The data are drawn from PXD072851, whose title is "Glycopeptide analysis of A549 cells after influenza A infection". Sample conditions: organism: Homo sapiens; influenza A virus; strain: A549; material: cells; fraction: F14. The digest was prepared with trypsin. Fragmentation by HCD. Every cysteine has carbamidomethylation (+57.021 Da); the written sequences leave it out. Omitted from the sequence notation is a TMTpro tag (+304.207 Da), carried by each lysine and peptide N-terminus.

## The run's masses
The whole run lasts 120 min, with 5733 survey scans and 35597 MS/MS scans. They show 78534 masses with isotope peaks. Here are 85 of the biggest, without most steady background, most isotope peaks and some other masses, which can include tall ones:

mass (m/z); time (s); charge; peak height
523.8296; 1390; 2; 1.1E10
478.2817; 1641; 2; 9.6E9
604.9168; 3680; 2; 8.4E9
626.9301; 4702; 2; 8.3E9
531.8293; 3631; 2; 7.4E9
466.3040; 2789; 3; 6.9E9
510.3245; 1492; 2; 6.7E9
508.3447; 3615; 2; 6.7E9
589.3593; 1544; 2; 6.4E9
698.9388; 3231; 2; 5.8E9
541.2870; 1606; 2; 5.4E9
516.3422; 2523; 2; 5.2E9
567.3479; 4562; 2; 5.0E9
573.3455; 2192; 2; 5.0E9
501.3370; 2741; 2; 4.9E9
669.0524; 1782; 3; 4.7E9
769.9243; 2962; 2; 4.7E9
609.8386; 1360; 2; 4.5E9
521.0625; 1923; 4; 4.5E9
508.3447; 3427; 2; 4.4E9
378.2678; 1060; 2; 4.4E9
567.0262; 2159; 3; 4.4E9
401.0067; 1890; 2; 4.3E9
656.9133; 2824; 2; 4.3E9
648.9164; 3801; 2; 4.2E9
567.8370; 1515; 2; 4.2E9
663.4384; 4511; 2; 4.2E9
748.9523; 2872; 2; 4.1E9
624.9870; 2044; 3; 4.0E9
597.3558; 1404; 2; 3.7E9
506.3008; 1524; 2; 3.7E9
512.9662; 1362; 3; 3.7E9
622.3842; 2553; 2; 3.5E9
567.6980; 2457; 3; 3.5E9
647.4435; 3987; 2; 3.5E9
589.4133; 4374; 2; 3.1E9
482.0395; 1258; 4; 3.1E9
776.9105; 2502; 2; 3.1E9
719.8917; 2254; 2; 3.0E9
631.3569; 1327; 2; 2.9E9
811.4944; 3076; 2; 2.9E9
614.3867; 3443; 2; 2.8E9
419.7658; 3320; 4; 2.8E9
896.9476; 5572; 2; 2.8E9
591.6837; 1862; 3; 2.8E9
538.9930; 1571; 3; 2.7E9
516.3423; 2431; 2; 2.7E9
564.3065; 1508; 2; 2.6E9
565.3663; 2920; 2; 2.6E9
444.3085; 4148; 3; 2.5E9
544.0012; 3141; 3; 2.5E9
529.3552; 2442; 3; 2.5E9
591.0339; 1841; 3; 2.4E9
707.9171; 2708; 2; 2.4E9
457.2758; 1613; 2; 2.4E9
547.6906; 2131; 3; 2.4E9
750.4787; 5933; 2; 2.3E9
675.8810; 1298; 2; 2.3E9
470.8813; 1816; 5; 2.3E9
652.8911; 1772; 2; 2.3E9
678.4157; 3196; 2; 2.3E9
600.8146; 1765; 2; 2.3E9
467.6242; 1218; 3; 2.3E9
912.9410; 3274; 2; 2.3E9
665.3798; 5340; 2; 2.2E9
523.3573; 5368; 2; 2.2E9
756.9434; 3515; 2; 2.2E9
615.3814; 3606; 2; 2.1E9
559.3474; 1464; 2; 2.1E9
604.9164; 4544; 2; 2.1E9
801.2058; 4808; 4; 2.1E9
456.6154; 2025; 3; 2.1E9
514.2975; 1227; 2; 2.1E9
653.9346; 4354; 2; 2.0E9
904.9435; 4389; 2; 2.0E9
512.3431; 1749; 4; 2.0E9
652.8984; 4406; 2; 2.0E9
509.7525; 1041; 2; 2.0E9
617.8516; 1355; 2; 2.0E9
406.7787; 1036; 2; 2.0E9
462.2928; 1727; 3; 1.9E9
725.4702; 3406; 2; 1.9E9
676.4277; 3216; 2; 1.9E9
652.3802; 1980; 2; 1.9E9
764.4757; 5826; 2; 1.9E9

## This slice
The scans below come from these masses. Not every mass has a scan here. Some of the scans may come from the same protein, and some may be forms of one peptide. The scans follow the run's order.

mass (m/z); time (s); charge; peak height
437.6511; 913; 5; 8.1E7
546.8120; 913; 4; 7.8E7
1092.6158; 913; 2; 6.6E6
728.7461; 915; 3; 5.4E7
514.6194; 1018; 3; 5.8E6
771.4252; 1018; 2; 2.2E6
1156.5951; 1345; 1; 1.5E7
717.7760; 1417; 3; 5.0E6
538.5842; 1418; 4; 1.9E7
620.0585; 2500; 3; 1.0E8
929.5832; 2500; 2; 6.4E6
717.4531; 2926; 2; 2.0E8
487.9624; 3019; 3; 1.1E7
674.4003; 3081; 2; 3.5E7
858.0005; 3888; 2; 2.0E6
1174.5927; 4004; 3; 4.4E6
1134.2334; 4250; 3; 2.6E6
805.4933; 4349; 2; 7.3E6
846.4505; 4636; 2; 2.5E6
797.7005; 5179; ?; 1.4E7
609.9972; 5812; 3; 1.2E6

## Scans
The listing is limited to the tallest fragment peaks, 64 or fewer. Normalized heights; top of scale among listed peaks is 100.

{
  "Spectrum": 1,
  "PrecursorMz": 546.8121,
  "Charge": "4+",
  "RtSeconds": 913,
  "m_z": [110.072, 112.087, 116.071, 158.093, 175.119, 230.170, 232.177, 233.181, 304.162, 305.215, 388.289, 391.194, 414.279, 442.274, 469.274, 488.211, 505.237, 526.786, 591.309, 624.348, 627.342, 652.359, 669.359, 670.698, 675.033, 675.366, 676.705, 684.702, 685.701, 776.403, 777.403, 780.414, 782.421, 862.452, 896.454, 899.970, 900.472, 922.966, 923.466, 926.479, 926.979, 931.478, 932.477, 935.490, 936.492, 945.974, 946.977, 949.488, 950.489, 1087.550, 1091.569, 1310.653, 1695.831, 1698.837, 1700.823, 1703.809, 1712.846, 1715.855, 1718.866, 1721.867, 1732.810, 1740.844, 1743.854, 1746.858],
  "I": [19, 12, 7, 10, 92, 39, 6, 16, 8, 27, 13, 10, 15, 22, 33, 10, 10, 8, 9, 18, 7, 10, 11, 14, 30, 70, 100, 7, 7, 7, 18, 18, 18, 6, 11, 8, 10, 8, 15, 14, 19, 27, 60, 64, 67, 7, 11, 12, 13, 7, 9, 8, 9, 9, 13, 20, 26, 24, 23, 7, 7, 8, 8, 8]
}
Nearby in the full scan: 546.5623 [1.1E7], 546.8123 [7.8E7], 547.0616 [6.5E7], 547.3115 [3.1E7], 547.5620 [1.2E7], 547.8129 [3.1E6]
Explained peaks: 175.119 = y1, 304.162 = y2, 391.194 = y3, 505.237 = y4, 469.274 = y5 2+, 526.786 = y6 2+, 591.309 = y7 2+, 1310.653 = y8, 442.274 = b1, 624.348 = b5 2+, 158.093 = y1-NH3, 488.211 = y4-NH3, 414.279 = a1, 110.072 = immonium H, 112.087 = immonium R-NH3, 305.215 = tag ion
Shortlist:
1. HKEEDKNSER, almost certain, 99%

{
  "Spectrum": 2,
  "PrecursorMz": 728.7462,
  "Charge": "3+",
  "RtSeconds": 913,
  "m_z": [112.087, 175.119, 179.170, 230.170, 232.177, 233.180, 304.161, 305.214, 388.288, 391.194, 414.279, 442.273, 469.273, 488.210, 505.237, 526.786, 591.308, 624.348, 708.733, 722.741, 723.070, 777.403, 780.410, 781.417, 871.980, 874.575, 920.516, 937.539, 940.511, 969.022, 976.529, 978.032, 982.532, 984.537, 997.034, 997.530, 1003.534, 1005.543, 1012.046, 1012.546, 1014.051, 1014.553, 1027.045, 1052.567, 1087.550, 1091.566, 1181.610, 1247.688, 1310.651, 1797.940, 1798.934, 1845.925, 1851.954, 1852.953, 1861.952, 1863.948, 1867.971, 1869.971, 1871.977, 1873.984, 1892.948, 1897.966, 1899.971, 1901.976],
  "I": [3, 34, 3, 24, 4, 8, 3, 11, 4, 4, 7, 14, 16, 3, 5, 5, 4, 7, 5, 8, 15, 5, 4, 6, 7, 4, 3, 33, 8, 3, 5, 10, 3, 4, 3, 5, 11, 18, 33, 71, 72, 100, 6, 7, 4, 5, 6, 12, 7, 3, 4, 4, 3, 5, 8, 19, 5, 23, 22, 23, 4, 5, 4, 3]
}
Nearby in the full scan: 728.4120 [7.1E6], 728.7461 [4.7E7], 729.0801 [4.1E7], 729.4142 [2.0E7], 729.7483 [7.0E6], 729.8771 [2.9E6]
Same neutral mass as scan 1, in a different charge state and at about the same time. Recurring here: scan 1's y1, y2, y3, y4, y5 2+, y6 2+, y7 2+ and y8.
Explained peaks: 175.119 = y1, 304.161 = y2, 391.194 = y3, 505.237 = y4, 937.539 = y5, 469.273 = y5 2+, 1052.567 = y6, 526.786 = y6 2+, 1181.610 = y7, 591.308 = y7 2+, 1310.651 = y8, 871.980 = y9 2+, 442.273 = b1, 874.575 = b2, 1247.688 = b5, 624.348 = b5 2+, 488.210 = y4-NH3, 920.516 = y5-NH3, 414.279 = a1, 722.741 = p-H2O 3+, 723.070 = p-NH3 3+, 112.087 = immonium R-NH3, 305.214 = tag ion
Shortlist:
1. HKEEDKNSER, almost certain, 99%

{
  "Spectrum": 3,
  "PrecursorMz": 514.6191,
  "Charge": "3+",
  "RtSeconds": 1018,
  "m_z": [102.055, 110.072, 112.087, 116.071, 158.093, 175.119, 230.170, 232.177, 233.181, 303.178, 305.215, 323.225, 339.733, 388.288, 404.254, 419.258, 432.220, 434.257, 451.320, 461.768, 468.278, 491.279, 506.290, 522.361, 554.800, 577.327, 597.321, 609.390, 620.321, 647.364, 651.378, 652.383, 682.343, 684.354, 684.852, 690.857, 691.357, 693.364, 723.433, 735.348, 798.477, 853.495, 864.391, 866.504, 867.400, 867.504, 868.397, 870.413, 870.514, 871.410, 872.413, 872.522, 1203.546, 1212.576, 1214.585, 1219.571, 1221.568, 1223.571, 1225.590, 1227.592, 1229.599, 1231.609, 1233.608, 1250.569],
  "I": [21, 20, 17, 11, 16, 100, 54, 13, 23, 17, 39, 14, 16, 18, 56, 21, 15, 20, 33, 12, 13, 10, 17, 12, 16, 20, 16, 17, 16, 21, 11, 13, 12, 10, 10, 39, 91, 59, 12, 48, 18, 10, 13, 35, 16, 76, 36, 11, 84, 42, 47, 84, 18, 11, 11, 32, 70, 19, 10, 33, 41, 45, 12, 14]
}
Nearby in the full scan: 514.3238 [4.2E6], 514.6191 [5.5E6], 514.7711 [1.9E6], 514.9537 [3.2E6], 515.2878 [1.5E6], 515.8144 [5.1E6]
Explained peaks: 175.119 = y1, 339.733 = y3 2+, 404.254 = y4 2+, 461.768 = y5 2+, 554.800 = y7 2+, 434.257 = b1, 491.279 = b2, 620.321 = b3, 735.348 = b4, 864.391 = b5, 158.093 = y1-NH3, 102.055 = immonium E, 112.087 = immonium R-NH3, 305.215 = tag ion
Shortlist:
1. EGEDEAKR, almost certain, 99%

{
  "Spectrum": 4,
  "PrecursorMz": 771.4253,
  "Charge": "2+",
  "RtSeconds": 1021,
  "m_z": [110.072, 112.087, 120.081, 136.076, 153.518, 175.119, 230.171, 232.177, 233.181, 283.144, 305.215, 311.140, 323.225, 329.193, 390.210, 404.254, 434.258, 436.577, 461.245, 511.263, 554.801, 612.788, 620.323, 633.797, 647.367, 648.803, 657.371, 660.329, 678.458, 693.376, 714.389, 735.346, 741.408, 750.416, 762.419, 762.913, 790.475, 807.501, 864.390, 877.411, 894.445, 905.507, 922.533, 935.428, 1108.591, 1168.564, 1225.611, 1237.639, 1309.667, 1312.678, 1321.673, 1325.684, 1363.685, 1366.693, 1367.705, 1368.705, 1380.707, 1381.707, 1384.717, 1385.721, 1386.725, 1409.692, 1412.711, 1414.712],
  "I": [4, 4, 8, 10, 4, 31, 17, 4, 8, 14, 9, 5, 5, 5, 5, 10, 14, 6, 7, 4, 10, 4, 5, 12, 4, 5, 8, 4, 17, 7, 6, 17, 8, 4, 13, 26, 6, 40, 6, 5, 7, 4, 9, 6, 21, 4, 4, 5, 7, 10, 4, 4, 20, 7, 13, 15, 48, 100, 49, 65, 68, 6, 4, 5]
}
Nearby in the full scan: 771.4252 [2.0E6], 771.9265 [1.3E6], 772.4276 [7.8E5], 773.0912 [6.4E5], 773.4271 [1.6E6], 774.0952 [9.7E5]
The same neutral mass as scan 3, at another charge and at about the same time. The peaks in common include scan 3's b1, b3, b4, b5, y1, y4 2+ and y7 2+.
Explained peaks: 175.119 = y1, 678.458 = y3, 807.501 = y4, 404.254 = y4 2+, 922.533 = y5, 1108.591 = y7, 554.801 = y7 2+, 434.258 = b1, 620.323 = b3, 735.346 = b4, 864.390 = b5, 935.428 = b6, 790.475 = y4-NH3, 905.507 = y5-NH3, 762.419 = p-H2O 2+, 762.913 = p-NH3 2+, 112.087 = immonium R-NH3, 305.215 = tag ion
Shortlist:
1. EGEDEAKR, almost certain, 99%

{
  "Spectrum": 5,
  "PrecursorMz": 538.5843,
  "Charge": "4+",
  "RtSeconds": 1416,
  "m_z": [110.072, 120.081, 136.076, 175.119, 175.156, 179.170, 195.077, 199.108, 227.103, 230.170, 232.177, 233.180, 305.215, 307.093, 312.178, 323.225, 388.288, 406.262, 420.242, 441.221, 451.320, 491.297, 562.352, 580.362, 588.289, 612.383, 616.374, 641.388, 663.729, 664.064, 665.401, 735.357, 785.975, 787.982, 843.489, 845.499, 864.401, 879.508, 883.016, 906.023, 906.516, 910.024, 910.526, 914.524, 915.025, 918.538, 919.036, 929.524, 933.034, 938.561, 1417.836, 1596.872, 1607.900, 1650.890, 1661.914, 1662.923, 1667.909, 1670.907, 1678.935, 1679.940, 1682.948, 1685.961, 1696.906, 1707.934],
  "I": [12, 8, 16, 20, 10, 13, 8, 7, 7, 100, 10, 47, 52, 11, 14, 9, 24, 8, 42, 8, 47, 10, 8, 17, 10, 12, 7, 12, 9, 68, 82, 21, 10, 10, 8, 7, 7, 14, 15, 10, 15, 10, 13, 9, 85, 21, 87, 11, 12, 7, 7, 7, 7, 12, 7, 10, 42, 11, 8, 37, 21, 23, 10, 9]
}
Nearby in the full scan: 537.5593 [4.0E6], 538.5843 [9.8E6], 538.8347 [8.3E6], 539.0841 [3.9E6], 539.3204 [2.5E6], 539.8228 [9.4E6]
Explained peaks: 451.320 = y1, 580.362 = y2, 420.242 = b1, 491.297 = b3 2+, 562.352 = y2-H2O, 641.388 = y6-H2O 2+, 305.215 = tag ion
Shortlist:
1. DKEASKEK, highly likely, 90%

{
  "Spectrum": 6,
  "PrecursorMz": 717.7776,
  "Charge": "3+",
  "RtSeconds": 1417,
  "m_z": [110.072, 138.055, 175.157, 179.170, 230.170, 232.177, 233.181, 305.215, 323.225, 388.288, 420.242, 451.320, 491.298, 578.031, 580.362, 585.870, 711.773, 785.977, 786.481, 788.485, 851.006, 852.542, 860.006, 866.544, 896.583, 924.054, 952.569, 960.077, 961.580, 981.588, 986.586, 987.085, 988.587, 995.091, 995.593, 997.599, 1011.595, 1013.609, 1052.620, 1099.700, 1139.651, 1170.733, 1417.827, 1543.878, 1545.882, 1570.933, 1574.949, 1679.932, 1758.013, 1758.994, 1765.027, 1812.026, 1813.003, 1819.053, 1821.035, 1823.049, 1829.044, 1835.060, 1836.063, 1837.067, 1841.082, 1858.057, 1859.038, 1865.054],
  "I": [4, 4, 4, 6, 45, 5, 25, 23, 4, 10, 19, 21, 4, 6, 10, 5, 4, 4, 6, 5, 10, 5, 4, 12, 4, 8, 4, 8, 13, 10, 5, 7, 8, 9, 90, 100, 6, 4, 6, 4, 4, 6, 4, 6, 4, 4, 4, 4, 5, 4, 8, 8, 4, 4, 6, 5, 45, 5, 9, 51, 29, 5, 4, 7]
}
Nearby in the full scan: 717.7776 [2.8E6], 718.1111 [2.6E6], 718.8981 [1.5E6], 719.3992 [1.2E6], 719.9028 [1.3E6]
The same neutral mass as scan 5, in a different charge state and at about the same time. Shared peaks include that scan's b1, b3 2+, y1 and y2.
Explained peaks: 451.320 = y1, 580.362 = y2, 1099.700 = y4, 1170.733 = y5, 585.870 = y5 2+, 866.544 = y7 2+, 578.031 = y7 3+, 420.242 = b1, 852.542 = b2, 981.588 = b3, 491.298 = b3 2+, 1052.620 = b4, 1139.651 = b5, 786.481 = b6 2+, 851.006 = b7 2+, 711.773 = p-H2O 3+, 305.215 = tag ion
Shortlist:
1. DKEASKEK, almost certain, 99%

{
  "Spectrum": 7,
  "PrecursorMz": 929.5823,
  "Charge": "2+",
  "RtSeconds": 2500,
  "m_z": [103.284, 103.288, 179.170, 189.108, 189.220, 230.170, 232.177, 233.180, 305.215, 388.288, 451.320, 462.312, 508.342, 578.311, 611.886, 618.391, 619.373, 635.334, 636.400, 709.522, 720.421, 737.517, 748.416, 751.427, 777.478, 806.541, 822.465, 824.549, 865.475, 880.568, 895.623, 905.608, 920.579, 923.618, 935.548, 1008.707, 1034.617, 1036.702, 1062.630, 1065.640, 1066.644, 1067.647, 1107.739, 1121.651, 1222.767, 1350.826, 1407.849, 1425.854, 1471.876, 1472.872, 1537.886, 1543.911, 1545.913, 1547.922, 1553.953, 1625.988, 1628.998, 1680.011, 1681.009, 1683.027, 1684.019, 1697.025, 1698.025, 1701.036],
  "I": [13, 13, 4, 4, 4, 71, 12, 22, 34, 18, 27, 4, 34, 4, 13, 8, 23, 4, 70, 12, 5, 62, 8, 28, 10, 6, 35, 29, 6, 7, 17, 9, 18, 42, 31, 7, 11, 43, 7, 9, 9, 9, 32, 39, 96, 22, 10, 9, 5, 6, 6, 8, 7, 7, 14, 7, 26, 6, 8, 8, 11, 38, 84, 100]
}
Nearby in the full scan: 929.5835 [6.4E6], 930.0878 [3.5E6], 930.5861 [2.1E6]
Explained peaks: 451.320 = y1, 508.342 = y2, 636.400 = y3, 751.427 = y4, 822.465 = y5, 935.548 = y6, 1034.617 = y7, 1121.651 = y8, 737.517 = b1, 824.549 = b2, 923.618 = b3, 1036.702 = b4, 1107.739 = b5, 1222.767 = b6, 611.886 = b6 2+, 1350.826 = b7, 1407.849 = b8, 618.391 = y3-H2O, 619.373 = y3-NH3, 806.541 = b2-H2O, 905.608 = b3-H2O, 709.522 = a1, 895.623 = a3, 1008.707 = a4, 920.579 = p-H2O 2+, 305.215 = tag ion
Shortlist:
1. KSVLADQGK, almost certain, 99%

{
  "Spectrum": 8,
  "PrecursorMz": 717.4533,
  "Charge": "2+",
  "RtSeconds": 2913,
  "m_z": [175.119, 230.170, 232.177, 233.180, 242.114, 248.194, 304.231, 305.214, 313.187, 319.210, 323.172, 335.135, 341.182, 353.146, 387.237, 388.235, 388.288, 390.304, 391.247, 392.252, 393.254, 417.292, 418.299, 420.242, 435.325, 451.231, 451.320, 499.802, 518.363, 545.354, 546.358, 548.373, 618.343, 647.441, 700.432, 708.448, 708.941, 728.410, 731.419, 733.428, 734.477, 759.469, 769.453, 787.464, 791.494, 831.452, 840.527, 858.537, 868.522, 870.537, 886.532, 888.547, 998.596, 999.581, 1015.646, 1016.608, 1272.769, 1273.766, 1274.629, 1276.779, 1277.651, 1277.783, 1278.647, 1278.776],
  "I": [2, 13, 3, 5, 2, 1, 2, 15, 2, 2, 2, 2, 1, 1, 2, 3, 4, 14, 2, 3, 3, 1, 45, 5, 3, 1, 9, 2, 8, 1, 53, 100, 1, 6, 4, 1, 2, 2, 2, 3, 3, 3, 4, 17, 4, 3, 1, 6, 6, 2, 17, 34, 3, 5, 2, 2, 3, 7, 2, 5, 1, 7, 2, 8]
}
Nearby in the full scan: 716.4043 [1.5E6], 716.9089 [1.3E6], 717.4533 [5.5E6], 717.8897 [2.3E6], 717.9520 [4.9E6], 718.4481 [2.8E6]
Explained peaks: 451.320 = y1, 548.373 = y2, 647.441 = y3, 734.477 = y4, 791.494 = y5, 888.547 = y6, 1016.608 = y7, 418.299 = b1, 546.358 = b2, 700.432 = b4, 787.464 = b5, 886.532 = b6, 870.537 = y6-H2O, 998.596 = y7-H2O, 999.581 = y7-NH3, 499.802 = y7-H2O 2+, 769.453 = b5-H2O, 868.522 = b6-H2O, 390.304 = a1, 518.363 = a2, 759.469 = a5, 858.537 = a6, 708.448 = p-H2O 2+, 708.941 = p-NH3 2+, 242.114 = int(PGS), 341.182 = int(PGSV), 305.214 = tag ion
Shortlist:
1. LQPGSVPK, almost certain, 99%

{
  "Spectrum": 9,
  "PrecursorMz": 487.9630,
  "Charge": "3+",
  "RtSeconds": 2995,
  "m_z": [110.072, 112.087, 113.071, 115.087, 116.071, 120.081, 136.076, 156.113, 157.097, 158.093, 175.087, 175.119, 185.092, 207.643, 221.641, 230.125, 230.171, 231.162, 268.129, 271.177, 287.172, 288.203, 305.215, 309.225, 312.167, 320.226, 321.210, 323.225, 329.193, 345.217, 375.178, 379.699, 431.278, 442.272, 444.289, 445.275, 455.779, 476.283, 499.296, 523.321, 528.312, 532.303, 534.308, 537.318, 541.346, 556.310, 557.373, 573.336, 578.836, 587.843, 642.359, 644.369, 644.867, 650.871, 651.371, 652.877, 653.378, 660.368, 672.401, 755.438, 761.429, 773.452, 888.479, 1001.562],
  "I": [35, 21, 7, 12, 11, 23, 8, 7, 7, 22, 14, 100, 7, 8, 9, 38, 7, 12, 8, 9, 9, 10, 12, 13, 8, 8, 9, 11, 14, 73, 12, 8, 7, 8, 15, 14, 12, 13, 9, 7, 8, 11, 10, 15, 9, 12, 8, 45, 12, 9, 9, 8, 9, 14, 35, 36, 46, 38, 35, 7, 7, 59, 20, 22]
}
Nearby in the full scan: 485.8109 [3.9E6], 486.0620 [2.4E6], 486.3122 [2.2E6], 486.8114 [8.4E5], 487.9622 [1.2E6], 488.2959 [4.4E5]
Explained peaks: 175.119 = y1, 288.203 = y2, 476.283 = y4, 573.336 = y5, 287.172 = y5 2+, 660.368 = y6, 773.452 = y7, 888.479 = y8, 1001.562 = y9, 231.162 = b1 2+, 345.217 = b3 2+, 445.275 = b5 2+, 537.318 = b7 2+, 587.843 = b8 2+, 158.093 = y1-NH3, 271.177 = y2-NH3, 556.310 = y5-NH3, 642.359 = y6-H2O, 755.438 = y7-H2O, 557.373 = b2-NH3, 672.401 = b3-NH3, 528.312 = b7-H2O 2+, 578.836 = b8-H2O 2+, 157.097 = int(SP-CO), 185.092 = int(SP), 112.087 = immonium R-NH3, 305.215 = tag ion
Shortlist:
1. RIDISPSTLR, almost certain, 99%

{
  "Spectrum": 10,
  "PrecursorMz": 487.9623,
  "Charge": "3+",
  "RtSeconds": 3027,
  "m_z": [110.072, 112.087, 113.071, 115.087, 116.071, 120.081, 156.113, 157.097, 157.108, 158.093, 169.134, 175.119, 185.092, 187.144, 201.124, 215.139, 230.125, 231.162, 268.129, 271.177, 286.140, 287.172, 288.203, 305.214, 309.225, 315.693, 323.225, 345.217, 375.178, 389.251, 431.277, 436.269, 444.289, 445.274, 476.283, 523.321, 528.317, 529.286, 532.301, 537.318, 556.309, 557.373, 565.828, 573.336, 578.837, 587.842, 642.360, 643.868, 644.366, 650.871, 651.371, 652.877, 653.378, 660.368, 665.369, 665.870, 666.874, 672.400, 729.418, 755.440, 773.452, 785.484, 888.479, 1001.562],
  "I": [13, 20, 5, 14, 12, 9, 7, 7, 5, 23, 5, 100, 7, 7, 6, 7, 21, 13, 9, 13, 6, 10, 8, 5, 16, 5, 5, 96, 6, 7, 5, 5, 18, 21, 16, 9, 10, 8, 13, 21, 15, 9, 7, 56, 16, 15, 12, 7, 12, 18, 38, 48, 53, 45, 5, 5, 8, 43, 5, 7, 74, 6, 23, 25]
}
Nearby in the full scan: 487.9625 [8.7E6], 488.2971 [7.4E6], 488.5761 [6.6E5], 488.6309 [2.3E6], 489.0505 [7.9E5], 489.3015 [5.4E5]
Same precursor as scan 9. Recurring here: that scan's y2, y4, y5, y5 2+, y6, y7, y8 and y9.
Explained peaks: 175.119 = y1, 288.203 = y2, 389.251 = y3, 476.283 = y4, 573.336 = y5, 287.172 = y5 2+, 660.368 = y6, 773.452 = y7, 888.479 = y8, 1001.562 = y9, 231.162 = b1 2+, 345.217 = b3 2+, 445.274 = b5 2+, 537.318 = b7 2+, 587.842 = b8 2+, 157.108 = y1-H2O, 158.093 = y1-NH3, 271.177 = y2-NH3, 556.309 = y5-NH3, 642.360 = y6-H2O, 755.440 = y7-H2O, 557.373 = b2-NH3, 672.400 = b3-NH3, 785.484 = b4-NH3, 436.269 = b5-H2O 2+, 528.317 = b7-H2O 2+, 578.837 = b8-H2O 2+, 157.097 = int(SP-CO), 185.092 = int(SP), 187.144 = int(TL-CO), 201.124 = int(IS), 215.139 = int(TL), 268.129 = int(PST-H2O), 286.140 = int(PST), 112.087 = immonium R-NH3, 305.214 = tag ion
Shortlist:
1. RIDISPSTLR, almost certain, 99%

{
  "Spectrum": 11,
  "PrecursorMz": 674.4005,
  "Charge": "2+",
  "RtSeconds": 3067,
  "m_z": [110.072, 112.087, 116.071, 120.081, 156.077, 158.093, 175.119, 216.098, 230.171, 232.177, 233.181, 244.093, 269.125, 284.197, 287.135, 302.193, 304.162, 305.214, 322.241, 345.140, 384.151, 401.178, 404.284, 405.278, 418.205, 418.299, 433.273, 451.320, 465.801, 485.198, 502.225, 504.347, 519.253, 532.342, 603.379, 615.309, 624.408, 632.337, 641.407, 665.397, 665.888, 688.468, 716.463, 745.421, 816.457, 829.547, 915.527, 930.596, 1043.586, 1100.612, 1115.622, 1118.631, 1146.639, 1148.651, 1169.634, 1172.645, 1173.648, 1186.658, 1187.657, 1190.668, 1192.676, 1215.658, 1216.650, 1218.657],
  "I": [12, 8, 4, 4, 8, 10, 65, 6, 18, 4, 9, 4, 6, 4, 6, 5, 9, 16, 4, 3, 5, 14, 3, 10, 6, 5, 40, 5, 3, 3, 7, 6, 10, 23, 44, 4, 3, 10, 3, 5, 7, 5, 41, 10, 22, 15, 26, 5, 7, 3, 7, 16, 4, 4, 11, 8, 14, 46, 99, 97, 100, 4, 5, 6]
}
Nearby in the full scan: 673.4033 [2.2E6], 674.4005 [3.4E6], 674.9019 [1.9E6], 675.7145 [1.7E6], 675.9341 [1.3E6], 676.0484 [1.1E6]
Explained peaks: 175.119 = y1, 304.162 = y2, 418.205 = y3, 519.253 = y4, 632.337 = y5, 745.421 = y6, 816.457 = y7, 915.527 = y8, 433.273 = b1, 532.342 = b2, 603.379 = b3, 716.463 = b4, 829.547 = b5, 930.596 = b6, 158.093 = y1-NH3, 287.135 = y2-NH3, 401.178 = y3-NH3, 502.225 = y4-NH3, 615.309 = y5-NH3, 405.278 = a1, 504.347 = a2, 688.468 = a4, 665.397 = p-H2O 2+, 665.888 = p-NH3 2+, 216.098 = int(TN), 244.093 = int(NE), 284.197 = int(VAL), 345.140 = int(TNE), 112.087 = immonium R-NH3, 305.214 = tag ion
Shortlist:
1. QVALLTNER, almost certain, 99%

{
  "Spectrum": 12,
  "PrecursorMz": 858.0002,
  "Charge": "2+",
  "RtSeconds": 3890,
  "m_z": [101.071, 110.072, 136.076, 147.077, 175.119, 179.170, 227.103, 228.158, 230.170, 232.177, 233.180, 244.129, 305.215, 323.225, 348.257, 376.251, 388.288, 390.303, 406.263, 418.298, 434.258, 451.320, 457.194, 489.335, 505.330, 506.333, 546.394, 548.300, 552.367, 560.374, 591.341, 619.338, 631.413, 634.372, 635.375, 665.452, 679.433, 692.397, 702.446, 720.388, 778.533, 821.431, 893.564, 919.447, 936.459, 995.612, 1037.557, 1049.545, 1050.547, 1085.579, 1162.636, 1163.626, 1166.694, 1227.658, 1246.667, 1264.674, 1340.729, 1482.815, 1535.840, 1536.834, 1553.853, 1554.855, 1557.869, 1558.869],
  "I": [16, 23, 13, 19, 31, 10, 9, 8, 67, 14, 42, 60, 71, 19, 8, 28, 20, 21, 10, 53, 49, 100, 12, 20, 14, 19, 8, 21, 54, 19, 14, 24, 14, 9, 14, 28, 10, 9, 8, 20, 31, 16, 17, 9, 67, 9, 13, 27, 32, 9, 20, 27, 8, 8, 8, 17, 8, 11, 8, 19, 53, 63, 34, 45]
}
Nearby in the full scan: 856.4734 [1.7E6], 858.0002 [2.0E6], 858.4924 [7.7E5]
Explained peaks: 451.320 = y1, 552.367 = y2, 665.452 = y3, 778.533 = y4, 893.564 = y5, 1166.694 = y8, 434.258 = b1, 548.300 = b2, 619.338 = b3, 720.388 = b4, 821.431 = b5, 936.459 = b6, 1049.545 = b7, 1162.636 = b8, 406.263 = a1, 591.341 = a3, 305.215 = tag ion, 1050.547 = b7 M+1
Shortlist:
1. ENATTDLLTK with an M+1 precursor, almost certain, 99%

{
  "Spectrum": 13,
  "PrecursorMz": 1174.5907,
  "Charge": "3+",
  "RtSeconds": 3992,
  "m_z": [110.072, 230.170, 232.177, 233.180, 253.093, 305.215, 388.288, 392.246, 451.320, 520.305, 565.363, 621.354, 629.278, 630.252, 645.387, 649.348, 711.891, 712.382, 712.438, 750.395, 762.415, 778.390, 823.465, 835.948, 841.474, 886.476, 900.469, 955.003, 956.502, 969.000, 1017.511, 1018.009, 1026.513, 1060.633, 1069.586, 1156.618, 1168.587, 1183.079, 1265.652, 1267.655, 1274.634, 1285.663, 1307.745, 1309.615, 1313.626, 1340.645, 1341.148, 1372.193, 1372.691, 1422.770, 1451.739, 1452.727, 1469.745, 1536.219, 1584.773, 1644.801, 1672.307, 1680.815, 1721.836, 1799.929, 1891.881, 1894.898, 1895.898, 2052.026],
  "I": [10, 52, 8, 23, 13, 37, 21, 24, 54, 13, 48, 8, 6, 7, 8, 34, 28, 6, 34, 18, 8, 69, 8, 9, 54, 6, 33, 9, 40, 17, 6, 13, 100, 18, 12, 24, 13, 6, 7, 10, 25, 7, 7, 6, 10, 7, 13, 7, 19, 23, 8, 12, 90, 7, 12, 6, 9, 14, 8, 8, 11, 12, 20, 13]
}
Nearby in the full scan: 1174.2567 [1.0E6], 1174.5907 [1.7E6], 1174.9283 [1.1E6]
Explained peaks: 451.320 = y1, 565.363 = y2, 712.438 = y3, 841.474 = y4, 956.502 = y5, 1069.586 = y6, 1156.618 = y7, 1285.663 = y8, 1372.691 = y9, 1469.745 = y10, 1584.773 = y11, 1721.836 = y12, 1372.193 = y18 2+, 392.246 = b1, 520.305 = b2, 649.348 = b3, 778.390 = b4, 1307.745 = b6, 1422.770 = b7, 711.891 = b7 2+, 762.415 = b8 2+, 835.948 = b9 2+, 1799.929 = b10, 900.469 = b10 2+, 969.000 = b11 2+, 2052.026 = b12, 1026.513 = b12 2+, 1183.079 = b15 2+, 1340.645 = b18 2+, 823.465 = y4-H2O, 1267.655 = y8-H2O, 1451.739 = y10-H2O, 1452.727 = y10-NH3, 1017.511 = b12-H2O 2+, 1018.009 = b12-NH3 2+, 621.354 = a3, 750.395 = a4, 1168.587 = p-NH3 3+, 253.093 = int(HD), 629.278 = int(PSESID), 645.387 = int(PKD), 110.072 = immonium H, 305.215 = tag ion, 1341.148 = b18 2+ M+1
Shortlist:
1. SQEEPKDTFEHDPSESIDEFNK with an M+1 precursor, almost certain, 99%

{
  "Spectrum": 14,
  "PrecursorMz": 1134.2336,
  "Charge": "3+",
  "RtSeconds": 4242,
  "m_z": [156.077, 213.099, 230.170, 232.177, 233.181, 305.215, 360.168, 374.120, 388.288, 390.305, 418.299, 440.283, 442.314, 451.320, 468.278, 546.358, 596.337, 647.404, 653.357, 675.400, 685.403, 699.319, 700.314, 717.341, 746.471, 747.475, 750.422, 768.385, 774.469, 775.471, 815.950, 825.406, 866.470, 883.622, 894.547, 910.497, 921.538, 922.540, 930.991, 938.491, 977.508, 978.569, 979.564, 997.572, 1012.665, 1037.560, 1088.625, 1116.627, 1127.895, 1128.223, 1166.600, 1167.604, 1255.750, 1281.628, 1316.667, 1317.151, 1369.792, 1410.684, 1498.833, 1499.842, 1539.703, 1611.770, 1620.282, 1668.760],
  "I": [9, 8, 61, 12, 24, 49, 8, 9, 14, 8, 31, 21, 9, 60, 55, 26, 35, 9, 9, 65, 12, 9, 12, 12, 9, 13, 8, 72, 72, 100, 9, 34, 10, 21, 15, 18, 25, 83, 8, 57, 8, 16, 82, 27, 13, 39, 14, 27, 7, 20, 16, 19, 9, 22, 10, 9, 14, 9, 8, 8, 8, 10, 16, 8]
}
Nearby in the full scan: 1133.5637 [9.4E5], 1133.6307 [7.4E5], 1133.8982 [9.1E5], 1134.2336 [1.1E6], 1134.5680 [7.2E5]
Explained peaks: 451.320 = y1, 883.622 = y2, 442.314 = y2 2+, 1012.665 = y3, 1255.750 = y5, 1369.792 = y6, 685.403 = y6 2+, 1498.833 = y7, 468.278 = b1, 596.337 = b2, 653.357 = b3, 768.385 = b4, 825.406 = b5, 938.491 = b6, 1037.560 = b7, 1166.600 = b8, 1281.628 = b9, 1539.703 = b11, 1668.760 = b12, 440.283 = a1, 910.497 = a6, 1127.895 = p-NH3 3+, 374.120 = int(EDE), 305.215 = tag ion, 1128.223 = p-NH3 3+ M+1, 1167.604 = b8 M+1, 1499.842 = y7 M+1
Shortlist:
1. YQGDGIVEDEEETMENNEEKK with an M+2 precursor, almost certain, 99%

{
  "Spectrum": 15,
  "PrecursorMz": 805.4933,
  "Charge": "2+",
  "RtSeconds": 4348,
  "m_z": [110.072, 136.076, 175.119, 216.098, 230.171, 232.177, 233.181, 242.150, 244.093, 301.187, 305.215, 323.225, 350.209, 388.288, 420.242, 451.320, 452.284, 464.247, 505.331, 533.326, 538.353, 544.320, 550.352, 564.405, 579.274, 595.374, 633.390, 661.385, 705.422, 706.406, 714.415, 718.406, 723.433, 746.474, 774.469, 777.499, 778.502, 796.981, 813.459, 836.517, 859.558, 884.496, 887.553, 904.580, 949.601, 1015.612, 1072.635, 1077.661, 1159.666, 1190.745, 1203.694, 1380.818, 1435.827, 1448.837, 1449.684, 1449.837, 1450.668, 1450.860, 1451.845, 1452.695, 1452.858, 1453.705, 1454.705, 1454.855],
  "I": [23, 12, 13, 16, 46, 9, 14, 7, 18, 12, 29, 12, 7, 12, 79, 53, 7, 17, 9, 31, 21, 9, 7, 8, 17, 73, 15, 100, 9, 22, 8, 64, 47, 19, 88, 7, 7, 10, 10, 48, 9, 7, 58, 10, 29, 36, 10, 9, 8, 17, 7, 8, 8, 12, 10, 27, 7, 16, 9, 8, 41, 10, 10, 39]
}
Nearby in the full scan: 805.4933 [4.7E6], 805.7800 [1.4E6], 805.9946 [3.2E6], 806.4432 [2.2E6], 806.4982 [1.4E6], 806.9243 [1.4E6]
Explained peaks: 451.320 = y1, 538.353 = y2, 595.374 = y3, 723.433 = y4, 836.517 = y5, 949.601 = y6, 1077.661 = y7, 1190.745 = y8, 420.242 = b1, 533.326 = b2, 661.385 = b3, 774.469 = b4, 887.553 = b5, 1015.612 = b6, 1072.635 = b7, 1159.666 = b8, 705.422 = y4-H2O, 706.406 = y4-NH3, 505.331 = a2, 633.390 = a3, 746.474 = a4, 859.558 = a5, 796.981 = p-NH3 2+, 242.150 = int(LQ), 305.215 = tag ion
Shortlist:
1. DLQLLQGSK, almost certain, 99%

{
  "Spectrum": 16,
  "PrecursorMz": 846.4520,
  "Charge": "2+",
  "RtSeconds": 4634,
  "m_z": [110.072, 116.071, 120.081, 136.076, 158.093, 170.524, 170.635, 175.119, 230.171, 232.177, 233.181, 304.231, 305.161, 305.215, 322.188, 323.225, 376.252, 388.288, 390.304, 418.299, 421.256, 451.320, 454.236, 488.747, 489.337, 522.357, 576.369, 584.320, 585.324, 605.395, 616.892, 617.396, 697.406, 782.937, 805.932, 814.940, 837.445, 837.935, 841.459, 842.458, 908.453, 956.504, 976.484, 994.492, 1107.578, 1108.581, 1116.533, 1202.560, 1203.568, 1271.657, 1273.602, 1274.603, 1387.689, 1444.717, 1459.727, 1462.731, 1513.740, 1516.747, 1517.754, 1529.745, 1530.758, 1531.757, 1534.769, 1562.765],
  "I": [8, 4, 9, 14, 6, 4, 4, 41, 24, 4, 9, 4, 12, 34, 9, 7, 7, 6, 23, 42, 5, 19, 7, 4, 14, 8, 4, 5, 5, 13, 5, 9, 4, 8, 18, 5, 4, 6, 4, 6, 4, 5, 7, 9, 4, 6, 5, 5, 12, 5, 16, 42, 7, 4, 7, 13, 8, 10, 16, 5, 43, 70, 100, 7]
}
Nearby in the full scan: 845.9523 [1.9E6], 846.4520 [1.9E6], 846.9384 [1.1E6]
Explained peaks: 175.119 = y1, 322.188 = y2, 421.256 = y3, 584.320 = y4, 697.406 = y5, 841.459 = y7, 1202.560 = y10, 1273.602 = y11, 418.299 = b1, 489.337 = b2, 576.369 = b3, 994.492 = b7, 1107.578 = b8, 158.093 = y1-NH3, 305.161 = y2-NH3, 976.484 = b7-H2O, 390.304 = a1, 120.081 = immonium F, 136.076 = immonium Y, 305.215 = tag ion, 585.324 = y4 M+1, 842.458 = y7 M+1, 1108.581 = b8 M+1, 1203.568 = y10 M+1, 1274.603 = y11 M+1
Shortlist:
1. IASCNGSIYVFR with an M+1 precursor, almost certain, 99%

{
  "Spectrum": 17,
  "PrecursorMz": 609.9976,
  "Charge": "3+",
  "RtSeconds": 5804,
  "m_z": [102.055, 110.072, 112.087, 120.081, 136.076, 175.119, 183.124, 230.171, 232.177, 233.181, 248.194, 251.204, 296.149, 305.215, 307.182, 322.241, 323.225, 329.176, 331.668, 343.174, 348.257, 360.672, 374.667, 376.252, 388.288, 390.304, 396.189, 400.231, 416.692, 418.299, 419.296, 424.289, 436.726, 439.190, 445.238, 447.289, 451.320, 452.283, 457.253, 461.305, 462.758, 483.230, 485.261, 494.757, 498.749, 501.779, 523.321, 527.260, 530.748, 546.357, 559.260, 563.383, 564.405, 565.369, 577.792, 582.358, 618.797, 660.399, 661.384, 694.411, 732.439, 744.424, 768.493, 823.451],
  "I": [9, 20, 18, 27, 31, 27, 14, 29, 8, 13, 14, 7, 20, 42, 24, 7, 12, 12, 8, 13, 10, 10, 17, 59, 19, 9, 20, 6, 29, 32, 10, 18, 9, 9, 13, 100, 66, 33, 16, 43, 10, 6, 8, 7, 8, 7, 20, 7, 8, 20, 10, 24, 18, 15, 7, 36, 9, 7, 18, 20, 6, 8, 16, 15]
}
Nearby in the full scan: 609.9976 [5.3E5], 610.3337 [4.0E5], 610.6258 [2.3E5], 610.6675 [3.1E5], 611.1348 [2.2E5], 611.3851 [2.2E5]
Explained peaks: none made
Shortlist: not identified

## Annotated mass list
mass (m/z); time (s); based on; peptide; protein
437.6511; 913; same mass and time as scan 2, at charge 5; HKEEDKNSER; BCLAF1
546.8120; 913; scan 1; HKEEDKNSER; BCLAF1
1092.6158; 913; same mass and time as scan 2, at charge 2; HKEEDKNSER; BCLAF1
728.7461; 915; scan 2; HKEEDKNSER; BCLAF1
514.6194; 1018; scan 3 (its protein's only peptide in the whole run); EGEDEAKR; PLCB3 (rests on one peptide)
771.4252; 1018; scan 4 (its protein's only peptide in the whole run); EGEDEAKR; PLCB3 (rests on one peptide)
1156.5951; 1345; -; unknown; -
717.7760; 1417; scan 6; DKEASKEK; BCLAF1
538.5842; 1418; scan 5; DKEASKEK; BCLAF1
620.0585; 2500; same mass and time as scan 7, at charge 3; KSVLADQGK; BCLAF1
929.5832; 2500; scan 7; KSVLADQGK; BCLAF1
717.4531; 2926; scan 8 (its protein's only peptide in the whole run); LQPGSVPK; CNN2 (rests on one peptide)
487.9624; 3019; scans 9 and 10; RIDISPSTLR; BCLAF1
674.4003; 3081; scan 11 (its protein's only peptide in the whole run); QVALLTNER; ORC3 (rests on one peptide)
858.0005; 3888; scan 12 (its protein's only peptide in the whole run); ENATTDLLTK with an M+1 precursor; GRN (rests on one peptide)
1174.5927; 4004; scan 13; SQEEPKDTFEHDPSESIDEFNK with an M+1 precursor; BCLAF1
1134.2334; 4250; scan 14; YQGDGIVEDEEETMENNEEKK with an M+2 precursor; BCLAF1
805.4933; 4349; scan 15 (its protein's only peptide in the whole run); DLQLLQGSK; FANCI (rests on one peptide)
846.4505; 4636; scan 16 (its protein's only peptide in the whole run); IASCNGSIYVFR with an M+1 precursor; KBTBD4 (rests on one peptide)
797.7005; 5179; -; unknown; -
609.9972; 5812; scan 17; unknown; -

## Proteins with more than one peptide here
- Scans 1, 2, 5, 6, 7, 9, 10, 13 and 14: 6 peptides of Bcl-2-associated transcription factor 1 (BCLAF1, Q9NYF8). These scans cover residues 183-204, 357-364, 413-421, 478-487, 654-663 and 892-912 of its 920 residues.